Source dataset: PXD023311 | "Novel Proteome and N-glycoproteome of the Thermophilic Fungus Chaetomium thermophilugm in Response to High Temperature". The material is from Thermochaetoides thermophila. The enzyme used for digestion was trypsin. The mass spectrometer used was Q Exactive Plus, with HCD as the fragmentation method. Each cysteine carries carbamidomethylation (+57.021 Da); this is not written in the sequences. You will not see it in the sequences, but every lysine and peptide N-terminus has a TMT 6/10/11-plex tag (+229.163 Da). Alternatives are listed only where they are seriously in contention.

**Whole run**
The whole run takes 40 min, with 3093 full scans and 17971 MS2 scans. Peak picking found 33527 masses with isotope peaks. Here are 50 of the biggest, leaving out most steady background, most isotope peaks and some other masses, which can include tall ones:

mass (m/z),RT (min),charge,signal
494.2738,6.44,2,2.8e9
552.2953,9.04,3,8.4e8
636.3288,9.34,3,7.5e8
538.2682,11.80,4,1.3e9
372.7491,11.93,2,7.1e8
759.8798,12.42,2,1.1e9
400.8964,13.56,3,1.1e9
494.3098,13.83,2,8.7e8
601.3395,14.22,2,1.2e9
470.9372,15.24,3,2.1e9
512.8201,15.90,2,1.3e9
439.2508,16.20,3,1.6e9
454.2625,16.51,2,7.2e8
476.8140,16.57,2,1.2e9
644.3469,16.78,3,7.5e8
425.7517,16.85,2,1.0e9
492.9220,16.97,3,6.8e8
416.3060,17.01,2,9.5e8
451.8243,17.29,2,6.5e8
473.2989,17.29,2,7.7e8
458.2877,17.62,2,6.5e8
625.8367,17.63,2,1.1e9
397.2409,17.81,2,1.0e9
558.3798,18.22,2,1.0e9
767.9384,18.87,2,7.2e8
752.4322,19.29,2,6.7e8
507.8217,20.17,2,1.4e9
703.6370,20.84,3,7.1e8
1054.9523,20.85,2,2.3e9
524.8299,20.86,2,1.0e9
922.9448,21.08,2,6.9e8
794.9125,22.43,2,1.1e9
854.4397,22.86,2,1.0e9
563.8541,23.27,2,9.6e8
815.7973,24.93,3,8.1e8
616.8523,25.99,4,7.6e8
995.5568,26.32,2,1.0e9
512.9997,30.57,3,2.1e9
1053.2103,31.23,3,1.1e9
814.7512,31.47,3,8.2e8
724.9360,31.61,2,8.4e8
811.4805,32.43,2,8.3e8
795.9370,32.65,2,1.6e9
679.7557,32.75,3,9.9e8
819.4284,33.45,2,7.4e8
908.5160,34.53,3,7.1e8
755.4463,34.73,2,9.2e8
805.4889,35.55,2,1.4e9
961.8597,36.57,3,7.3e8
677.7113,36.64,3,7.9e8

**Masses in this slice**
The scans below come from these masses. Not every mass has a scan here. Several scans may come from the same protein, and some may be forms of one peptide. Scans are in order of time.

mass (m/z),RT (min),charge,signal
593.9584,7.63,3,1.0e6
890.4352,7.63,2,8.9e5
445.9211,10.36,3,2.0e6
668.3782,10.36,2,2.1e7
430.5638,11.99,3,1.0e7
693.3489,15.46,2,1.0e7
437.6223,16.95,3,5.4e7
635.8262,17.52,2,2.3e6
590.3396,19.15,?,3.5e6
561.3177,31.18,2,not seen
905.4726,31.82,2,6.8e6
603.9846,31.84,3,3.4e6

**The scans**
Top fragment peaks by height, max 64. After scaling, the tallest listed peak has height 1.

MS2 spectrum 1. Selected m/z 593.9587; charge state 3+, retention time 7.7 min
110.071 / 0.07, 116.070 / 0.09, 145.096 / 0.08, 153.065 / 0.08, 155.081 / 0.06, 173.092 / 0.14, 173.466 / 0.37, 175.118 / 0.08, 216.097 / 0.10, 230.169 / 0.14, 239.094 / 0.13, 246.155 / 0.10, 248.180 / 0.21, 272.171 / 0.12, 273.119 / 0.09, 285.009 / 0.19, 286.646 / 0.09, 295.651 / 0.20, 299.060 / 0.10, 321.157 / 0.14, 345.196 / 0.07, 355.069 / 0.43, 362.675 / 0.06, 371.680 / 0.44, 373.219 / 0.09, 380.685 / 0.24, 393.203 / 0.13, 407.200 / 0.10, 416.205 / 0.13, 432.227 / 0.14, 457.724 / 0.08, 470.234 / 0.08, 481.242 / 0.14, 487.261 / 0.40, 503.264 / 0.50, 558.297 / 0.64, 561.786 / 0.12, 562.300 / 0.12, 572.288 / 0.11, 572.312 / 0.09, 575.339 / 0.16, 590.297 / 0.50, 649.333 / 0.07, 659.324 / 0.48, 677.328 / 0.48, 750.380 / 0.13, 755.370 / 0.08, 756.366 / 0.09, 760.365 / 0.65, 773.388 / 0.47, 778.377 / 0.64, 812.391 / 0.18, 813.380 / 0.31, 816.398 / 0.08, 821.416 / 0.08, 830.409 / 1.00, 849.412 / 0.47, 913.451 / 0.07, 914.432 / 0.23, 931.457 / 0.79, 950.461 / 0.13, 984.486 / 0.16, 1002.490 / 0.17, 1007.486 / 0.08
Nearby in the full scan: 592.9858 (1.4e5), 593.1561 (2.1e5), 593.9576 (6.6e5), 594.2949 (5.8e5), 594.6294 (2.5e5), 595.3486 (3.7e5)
Matched peaks: y1 116.07, y2 272.17, y3 373.22, y4 487.26, y5 558.30, y7 773.39, y8 830.41, y9 931.46, y10 1002.49, b1 345.20, b2 432.23, b3 503.26, b4 590.30, b5 677.33, b6 778.38, b7 849.41, b8 950.46, b9 1007.49, y4-NH3 470.23, y7-H2O 755.37, y7-NH3 756.37, y8-H2O 812.39, y8-NH3 813.38, y9-H2O 913.45, y9-NH3 914.43, y10-H2O 984.49, b4-H2O 572.29, b5-H2O 659.32, b6-H2O 760.37, a4 562.30, a5 649.33, a6 750.38, a7 821.42, int. TA-CO 145.10, int. TA-H2O 155.08, int. TA 173.09, int. NT 216.10, int. TGN 273.12, tag ion 230.17
Putative peptide: DSASSTATGNTANTRP (0.99)
Protein: GRIP domain-containing protein (CTHT_0013580, G0S1H1, Chaetomium thermophilum)

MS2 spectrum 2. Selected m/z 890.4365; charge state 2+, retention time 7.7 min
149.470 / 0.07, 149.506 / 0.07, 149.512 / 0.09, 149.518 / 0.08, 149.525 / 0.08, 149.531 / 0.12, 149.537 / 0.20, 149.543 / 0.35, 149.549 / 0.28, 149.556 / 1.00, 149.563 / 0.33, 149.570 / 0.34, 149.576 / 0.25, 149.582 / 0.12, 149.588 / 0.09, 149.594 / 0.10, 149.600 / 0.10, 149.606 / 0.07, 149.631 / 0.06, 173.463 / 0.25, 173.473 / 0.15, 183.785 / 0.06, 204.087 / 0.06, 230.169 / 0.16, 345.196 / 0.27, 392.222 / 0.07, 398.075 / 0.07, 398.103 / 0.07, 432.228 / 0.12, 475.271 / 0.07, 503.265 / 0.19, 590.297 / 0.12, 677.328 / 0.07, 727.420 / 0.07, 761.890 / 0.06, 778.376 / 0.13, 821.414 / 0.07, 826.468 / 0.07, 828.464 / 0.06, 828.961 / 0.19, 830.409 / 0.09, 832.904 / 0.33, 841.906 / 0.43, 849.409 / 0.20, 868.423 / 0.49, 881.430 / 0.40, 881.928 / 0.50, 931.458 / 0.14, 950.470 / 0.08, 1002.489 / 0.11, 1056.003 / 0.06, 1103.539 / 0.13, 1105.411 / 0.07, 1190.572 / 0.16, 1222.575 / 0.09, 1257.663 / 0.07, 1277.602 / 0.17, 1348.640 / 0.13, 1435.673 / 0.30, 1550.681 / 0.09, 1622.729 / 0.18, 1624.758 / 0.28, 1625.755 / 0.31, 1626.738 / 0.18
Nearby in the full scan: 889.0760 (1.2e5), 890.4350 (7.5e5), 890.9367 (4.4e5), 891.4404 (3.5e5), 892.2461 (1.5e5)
Same neutral mass as scan 1, in a different charge state and at about the same time. Shared peaks include scan 1's b3, b4, b5, b6, b7, y8, y9 and y10.
Matched peaks: y8 830.41, y9 931.46, y10 1002.49, y11 1103.54, y12 1190.57, y13 1277.60, y14 1348.64, y15 1435.67, b1 345.20, b2 432.23, b3 503.27, b4 590.30, b5 677.33, b6 778.38, b7 849.41, b11 1222.58, b15^2 832.90, a3 475.27, a7 821.41, precursor-H2O^2 881.43, precursor-NH3^2 881.93, tag ion 230.17
Putative peptide: DSASSTATGNTANTRP (0.99)
Protein: GRIP domain-containing protein (CTHT_0013580, G0S1H1, Chaetomium thermophilum)

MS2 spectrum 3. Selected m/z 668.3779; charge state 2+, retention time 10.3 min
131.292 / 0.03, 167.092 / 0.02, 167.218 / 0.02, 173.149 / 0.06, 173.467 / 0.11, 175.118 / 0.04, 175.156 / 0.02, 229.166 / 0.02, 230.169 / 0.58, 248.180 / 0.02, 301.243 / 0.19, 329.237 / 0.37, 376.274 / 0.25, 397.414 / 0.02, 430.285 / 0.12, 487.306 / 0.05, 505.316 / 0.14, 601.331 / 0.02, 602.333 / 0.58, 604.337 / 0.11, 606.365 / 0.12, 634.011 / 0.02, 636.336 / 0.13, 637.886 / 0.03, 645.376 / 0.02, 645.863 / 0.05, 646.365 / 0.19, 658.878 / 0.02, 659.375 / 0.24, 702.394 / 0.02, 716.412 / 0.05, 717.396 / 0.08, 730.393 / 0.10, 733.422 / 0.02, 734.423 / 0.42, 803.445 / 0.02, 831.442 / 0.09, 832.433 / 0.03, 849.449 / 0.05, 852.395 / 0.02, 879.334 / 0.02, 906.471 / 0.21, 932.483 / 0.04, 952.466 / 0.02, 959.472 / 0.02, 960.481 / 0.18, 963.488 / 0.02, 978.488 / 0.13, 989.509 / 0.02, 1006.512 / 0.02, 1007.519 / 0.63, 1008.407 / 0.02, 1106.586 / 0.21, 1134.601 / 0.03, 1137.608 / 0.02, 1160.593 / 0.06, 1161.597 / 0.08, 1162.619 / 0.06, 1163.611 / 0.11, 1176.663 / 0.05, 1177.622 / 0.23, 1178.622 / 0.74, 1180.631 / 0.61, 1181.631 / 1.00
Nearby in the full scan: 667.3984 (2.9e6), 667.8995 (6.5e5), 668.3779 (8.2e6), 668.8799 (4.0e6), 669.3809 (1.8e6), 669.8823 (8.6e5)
Matched peaks: y1 376.27, y2 505.32, y3 606.37, y4 734.42, y5 849.45, y6 906.47, y7 1007.52, b1 329.24, b2 430.29, b3 487.31, b4 602.33, b5 730.39, b6 831.44, b7 960.48, y4-H2O 716.41, y4-NH3 717.40, y7-H2O 989.51, a1 301.24, a5 702.39, a6 803.45, a7 932.48, precursor-H2O^2 659.38, tag ion 230.17
Putative peptide: VTGDQTEK (0.99)
Protein: serine--tRNA ligase (CTHT_0028030, G0S7G2, Chaetomium thermophilum)

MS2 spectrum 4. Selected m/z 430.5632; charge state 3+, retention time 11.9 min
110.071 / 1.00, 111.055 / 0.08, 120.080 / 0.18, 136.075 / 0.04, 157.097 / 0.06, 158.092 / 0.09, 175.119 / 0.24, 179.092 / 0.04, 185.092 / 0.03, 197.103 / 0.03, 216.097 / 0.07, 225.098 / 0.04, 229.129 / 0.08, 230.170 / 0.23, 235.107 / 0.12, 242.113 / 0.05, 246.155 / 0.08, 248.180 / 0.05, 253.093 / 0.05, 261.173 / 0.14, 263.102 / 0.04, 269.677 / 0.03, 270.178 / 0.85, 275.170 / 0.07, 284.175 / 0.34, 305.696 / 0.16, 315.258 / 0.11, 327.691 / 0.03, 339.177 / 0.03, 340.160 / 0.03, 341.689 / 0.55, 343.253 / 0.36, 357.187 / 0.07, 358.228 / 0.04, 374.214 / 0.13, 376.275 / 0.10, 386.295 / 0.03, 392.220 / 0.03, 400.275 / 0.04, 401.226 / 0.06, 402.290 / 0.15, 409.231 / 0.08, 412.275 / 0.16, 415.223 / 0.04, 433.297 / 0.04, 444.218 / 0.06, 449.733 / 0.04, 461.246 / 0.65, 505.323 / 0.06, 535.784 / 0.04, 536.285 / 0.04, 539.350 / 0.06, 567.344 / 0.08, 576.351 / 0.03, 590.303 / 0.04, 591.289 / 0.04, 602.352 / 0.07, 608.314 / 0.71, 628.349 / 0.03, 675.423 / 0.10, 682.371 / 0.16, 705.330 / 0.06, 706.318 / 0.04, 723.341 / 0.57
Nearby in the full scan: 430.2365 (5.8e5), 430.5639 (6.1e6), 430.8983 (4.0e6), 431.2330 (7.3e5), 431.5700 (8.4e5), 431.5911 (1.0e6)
Matched peaks: y1 175.12, y2 246.16, y3 374.21, y4 461.25, y5 608.31, y6 723.34, b1 343.25, b3 567.34, b3^2 284.18, b4 682.37, b4^2 341.69, b5^2 415.22, y1-NH3 158.09, y2-NH3 229.13, y3-NH3 357.19, y4-NH3 444.22, y5-H2O 590.30, y5-NH3 591.29, y6-H2O 705.33, y6-NH3 706.32, b2-H2O 412.28, b3-H2O^2 275.17, b6-H2O^2 449.73, a1 315.26, a2 402.29, a3 539.35, int. SH-CO 197.10, int. SQ 216.10, int. SH 225.10, int. FS 235.11, int. HD 253.09, int. DF 263.10, imm(H) 110.07, imm(F) 120.08, tag ion 230.17
Putative peptide: LSHDFSQAR (0.99)
Protein: General negative regulator of transcription subunit 1 (CTHT_0042750, G0SAL9, Chaetomium thermophilum)

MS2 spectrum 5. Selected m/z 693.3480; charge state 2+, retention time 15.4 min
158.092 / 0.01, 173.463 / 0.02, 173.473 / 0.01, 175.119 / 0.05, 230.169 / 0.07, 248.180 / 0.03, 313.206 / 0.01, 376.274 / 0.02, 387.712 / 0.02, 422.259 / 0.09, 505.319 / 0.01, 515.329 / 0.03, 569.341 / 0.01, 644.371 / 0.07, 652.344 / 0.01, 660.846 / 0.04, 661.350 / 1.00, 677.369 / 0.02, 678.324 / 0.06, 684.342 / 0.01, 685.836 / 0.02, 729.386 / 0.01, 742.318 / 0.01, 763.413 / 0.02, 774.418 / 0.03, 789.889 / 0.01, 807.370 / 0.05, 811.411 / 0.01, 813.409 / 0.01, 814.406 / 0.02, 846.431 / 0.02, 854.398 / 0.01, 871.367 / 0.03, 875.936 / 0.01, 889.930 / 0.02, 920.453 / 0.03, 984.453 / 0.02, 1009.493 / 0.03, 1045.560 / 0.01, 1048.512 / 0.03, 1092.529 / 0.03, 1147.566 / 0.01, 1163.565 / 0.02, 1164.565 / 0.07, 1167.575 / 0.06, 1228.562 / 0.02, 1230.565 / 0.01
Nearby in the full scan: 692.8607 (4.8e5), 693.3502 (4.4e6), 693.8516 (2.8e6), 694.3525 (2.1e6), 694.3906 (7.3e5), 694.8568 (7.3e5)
Matched peaks: y1 175.12, y4 515.33, y5 644.37, y7 846.43, y8 1009.49, b5 871.37, b6 984.45, y1-NH3 158.09, b4-CH4SO 678.32, b5-CH4SO 807.37, b6-CH4SO 920.45, b7-CH4SO 1048.51, precursor-CH4SO^2 661.35, precursor-H2O^2 684.34, tag ion 230.17
Putative peptide: M(ox)YSDEIQVR (0.90)
Protein: General negative regulator of transcription subunit 1 (CTHT_0042750, G0SAL9, Chaetomium thermophilum)

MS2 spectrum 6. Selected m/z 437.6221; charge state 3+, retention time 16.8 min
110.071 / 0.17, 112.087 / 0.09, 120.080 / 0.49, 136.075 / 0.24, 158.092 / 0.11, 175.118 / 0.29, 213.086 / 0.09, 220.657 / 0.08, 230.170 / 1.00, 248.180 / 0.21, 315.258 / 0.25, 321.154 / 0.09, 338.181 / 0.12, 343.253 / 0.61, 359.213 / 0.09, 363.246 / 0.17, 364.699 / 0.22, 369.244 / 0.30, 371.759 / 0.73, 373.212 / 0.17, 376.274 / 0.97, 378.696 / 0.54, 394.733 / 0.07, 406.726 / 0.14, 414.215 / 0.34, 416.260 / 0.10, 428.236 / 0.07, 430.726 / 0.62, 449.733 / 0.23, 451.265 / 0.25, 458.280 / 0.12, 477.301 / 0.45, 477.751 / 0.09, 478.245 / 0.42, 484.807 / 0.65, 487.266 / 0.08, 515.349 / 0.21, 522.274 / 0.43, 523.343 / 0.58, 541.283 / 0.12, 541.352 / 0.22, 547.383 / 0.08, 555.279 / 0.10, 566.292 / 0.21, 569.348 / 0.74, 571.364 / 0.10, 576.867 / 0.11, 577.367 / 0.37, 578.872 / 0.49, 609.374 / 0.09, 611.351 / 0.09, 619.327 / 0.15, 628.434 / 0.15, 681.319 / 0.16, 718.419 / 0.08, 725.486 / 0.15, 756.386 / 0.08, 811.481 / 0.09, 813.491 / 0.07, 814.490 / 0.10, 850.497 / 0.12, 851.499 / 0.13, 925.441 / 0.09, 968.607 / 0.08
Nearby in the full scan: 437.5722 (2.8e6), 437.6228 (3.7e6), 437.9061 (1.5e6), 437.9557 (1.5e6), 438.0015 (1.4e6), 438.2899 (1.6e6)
Matched peaks: y1 376.27, y4^2 371.76, y6 968.61, y6^2 484.81, b1 343.25, b3 569.35, y2-NH3 515.35, y3-NH3 628.43, y4-NH3 725.49, y4-NH3^2 363.25, a1 315.26, a3 541.35, imm(R-NH3) 112.09, tag ion 230.17
Putative peptide: IPEPLRK (0.80) / something unlisted (0.20)
Protein: serine--tRNA ligase (CTHT_0028030, G0S7G2, Chaetomium thermophilum), if the peptide is right

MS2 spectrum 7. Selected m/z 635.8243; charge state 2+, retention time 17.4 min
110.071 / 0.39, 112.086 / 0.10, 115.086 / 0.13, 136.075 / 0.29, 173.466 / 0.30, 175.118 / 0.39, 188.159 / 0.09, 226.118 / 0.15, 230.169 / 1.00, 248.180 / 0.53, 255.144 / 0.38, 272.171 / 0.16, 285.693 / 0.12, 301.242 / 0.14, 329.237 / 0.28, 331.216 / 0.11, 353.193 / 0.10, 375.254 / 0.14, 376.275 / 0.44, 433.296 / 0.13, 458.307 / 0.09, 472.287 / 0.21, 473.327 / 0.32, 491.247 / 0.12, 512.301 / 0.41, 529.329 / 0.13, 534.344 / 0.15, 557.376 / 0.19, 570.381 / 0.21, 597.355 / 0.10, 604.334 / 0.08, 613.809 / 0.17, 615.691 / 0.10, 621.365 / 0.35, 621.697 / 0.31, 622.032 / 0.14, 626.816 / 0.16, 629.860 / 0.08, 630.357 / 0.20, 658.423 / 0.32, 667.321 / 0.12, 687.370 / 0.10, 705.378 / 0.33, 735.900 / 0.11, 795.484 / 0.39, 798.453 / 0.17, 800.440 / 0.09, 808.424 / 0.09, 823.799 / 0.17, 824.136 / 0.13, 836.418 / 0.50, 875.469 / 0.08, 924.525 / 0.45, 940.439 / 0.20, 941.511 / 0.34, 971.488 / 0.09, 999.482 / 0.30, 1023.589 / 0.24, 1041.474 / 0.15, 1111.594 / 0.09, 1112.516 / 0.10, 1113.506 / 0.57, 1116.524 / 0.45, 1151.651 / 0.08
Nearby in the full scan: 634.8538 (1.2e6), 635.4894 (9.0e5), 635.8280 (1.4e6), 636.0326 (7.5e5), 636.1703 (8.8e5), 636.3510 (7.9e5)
Matched peaks: y1 175.12, y2 272.17, y5 667.32, y7 940.44, b1 331.22, b2 491.25, b3 604.33, b4 705.38, b5 836.42, b6 999.48, y2-NH3 255.14, b4-H2O 687.37, a5 808.42, a6 971.49, precursor-H2O^2 626.82, imm(R-NH3) 112.09, imm(Y) 136.08, tag ion 230.17
Putative peptide: TCITMYPR (0.99)
Protein: General negative regulator of transcription subunit 1 (CTHT_0042750, G0SAL9, Chaetomium thermophilum)

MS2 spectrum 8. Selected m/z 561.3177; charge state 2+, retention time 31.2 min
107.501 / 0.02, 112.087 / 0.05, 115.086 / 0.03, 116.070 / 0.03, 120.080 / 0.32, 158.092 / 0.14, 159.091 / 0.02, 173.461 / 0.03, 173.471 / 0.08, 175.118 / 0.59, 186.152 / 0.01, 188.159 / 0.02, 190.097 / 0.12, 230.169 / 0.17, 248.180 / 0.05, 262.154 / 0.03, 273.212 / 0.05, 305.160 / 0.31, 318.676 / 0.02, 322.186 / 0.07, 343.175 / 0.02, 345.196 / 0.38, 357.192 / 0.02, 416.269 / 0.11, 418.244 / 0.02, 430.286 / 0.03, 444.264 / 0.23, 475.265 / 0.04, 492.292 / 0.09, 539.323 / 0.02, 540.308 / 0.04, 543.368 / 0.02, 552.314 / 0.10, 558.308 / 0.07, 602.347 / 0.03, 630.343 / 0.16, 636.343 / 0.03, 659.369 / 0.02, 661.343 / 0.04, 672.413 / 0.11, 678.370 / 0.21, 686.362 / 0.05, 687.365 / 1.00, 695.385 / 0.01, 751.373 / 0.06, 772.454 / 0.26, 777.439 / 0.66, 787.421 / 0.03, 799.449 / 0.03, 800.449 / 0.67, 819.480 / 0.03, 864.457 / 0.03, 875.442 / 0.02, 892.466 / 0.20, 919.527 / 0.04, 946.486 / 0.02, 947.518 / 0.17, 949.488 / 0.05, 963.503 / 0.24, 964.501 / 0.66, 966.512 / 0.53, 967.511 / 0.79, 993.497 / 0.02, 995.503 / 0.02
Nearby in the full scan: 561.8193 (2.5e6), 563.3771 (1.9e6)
Matched peaks: y1 175.12, y2 322.19, y4 492.29, y5 678.37, y6 777.44, b1 345.20, b2 444.26, b3 630.34, b4 687.37, b5 800.45, b6 947.52, y1-NH3 158.09, y2-NH3 305.16, y3-NH3 418.24, y4-NH3 475.27, y5-NH3 661.34, a2 416.27, a3 602.35, a4 659.37, a5 772.45, a6 919.53, precursor-H2O^2 552.31, int. VWG 343.18, int. WGI 357.19, imm(R-NH3) 112.09, imm(F) 120.08, imm(W) 159.09, tag ion 230.17
Putative peptide: DVWGIFR (0.99)
Protein: serine--tRNA ligase (CTHT_0028030, G0S7G2, Chaetomium thermophilum)

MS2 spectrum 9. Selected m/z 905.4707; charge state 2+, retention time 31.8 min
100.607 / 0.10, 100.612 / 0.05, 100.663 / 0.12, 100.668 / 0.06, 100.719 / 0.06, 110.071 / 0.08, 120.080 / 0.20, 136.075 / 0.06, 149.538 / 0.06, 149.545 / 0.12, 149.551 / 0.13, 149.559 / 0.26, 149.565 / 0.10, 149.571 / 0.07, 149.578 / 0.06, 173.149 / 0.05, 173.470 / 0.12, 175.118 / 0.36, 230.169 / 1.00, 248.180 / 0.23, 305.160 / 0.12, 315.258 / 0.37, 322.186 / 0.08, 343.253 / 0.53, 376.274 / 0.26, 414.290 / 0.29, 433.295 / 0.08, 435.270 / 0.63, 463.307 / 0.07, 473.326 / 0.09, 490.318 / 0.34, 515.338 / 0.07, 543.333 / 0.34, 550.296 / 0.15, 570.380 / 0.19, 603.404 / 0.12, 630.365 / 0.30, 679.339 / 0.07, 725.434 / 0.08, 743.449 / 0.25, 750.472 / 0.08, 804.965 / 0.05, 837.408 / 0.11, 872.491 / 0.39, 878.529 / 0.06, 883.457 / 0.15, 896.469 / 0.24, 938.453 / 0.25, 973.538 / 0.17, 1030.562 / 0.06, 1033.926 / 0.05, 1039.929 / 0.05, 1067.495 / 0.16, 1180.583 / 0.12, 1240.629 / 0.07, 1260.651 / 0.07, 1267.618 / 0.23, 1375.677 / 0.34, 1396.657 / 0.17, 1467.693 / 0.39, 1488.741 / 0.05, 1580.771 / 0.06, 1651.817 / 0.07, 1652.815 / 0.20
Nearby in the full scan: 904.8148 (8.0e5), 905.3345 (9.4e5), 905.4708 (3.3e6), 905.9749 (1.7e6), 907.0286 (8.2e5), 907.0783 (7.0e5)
Matched peaks: y1 175.12, y2 322.19, y3 435.27, y4 550.30, y5 679.34, y7 837.41, y8 938.45, y9 1067.50, y10 1180.58, y11 1267.62, y12 1396.66, y13 1467.69, b1 343.25, b2 414.29, b3 543.33, b4 630.37, b5 743.45, b6 872.49, b7 973.54, b8 1030.56, b10 1260.65, b11 1375.68, y2-NH3 305.16, b5-H2O 725.43, a1 315.26, a3 515.34, precursor-H2O^2 896.47, imm(F) 120.08, tag ion 230.17
Putative peptide: IAESIETGTEDIFR (0.99)
Protein: General negative regulator of transcription subunit 1 (CTHT_0042750, G0SAL9, Chaetomium thermophilum)

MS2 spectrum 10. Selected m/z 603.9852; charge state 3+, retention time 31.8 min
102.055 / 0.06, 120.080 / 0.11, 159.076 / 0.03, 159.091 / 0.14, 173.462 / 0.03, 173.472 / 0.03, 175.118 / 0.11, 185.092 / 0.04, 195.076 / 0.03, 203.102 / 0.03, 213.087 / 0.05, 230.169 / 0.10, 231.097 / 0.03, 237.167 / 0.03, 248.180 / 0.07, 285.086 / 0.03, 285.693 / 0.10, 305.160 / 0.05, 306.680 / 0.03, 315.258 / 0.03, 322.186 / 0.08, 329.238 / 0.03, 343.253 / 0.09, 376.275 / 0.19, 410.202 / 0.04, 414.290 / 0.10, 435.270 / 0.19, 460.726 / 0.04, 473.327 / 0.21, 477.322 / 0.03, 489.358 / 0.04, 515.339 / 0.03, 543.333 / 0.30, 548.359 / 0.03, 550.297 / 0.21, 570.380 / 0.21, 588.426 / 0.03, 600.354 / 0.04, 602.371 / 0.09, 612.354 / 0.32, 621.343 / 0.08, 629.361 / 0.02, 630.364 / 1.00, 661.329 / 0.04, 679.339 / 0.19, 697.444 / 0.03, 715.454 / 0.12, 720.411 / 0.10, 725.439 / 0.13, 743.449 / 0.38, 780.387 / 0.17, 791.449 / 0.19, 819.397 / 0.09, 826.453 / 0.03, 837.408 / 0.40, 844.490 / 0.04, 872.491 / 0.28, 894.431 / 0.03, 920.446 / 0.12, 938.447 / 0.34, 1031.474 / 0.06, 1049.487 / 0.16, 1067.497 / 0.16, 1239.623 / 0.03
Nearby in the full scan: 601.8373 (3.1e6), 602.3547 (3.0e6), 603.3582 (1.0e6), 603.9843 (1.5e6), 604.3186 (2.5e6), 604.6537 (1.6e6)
The same neutral mass as scan 9, in a different charge state and at about the same time. Shared peaks include that scan's y1, y2, y3, y4, y5, y7, y8 and y9.
Matched peaks: y1 175.12, y2 322.19, y3 435.27, y4 550.30, y5 679.34, y6 780.39, y7 837.41, y8 938.45, y9 1067.50, b1 343.25, b2 414.29, b3 543.33, b4 630.36, b5 743.45, b6 872.49, y2-NH3 305.16, y5-H2O 661.33, y7-H2O 819.40, y7-H2O^2 410.20, y8-H2O 920.45, y8-H2O^2 460.73, y9-H2O 1049.49, b4-H2O 612.35, b5-H2O 725.44, a1 315.26, a3 515.34, a4 602.37, a5 715.45, a6 844.49, int. TG 159.08, int. ET-CO 203.10, int. ET-H2O 213.09, int. ET 231.10, imm(E) 102.06, imm(F) 120.08, tag ion 230.17
Putative peptide: IAESIETGTEDIFR (0.99)
Protein: General negative regulator of transcription subunit 1 (CTHT_0042750, G0SAL9, Chaetomium thermophilum)
Another precursor seems to contribute: VYEVAFWDPPK [z=3] - y1 376.28, y2 473.33, y3 570.38, b3 621.34, b4 720.41, b5 791.45, b8 1239.62

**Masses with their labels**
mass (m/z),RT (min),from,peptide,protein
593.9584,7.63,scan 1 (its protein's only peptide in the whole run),DSASSTATGNTANTRP,GRIP domain-containing protein (G0S1H1) (rests on one peptide)
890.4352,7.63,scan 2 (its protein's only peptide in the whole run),DSASSTATGNTANTRP,GRIP domain-containing protein (G0S1H1) (rests on one peptide)
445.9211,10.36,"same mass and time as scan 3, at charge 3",VTGDQTEK,serine--tRNA ligase (G0S7G2)
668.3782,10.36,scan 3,VTGDQTEK,serine--tRNA ligase (G0S7G2)
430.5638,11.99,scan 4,LSHDFSQAR,General negative regulator of transcription subunit 1 (G0SAL9)
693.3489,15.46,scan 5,M(ox)YSDEIQVR,General negative regulator of transcription subunit 1 (G0SAL9)
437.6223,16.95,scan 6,IPEPLRK (uncertain),"serine--tRNA ligase (G0S7G2), if the peptide is right"
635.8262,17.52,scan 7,TCITMYPR,General negative regulator of transcription subunit 1 (G0SAL9)
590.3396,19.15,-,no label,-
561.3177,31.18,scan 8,DVWGIFR,serine--tRNA ligase (G0S7G2)
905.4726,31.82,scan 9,IAESIETGTEDIFR,General negative regulator of transcription subunit 1 (G0SAL9)
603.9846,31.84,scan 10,IAESIETGTEDIFR,General negative regulator of transcription subunit 1 (G0SAL9)

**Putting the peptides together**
- Scans 3 and 8: 2 peptides of serine--tRNA ligase (CTHT_0028030, G0S7G2, Chaetomium thermophilum). These scans cover residues 216-223 and 268-274 of its 439 residues. Scan 6 may belong here too.
- Scans 4, 5, 7, 9 and 10: 4 peptides of General negative regulator of transcription subunit 1 (CTHT_0042750, G0SAL9, Chaetomium thermophilum). These scans cover residues 135-143, 145-158, 681-688 and 725-733 of its 2193 residues.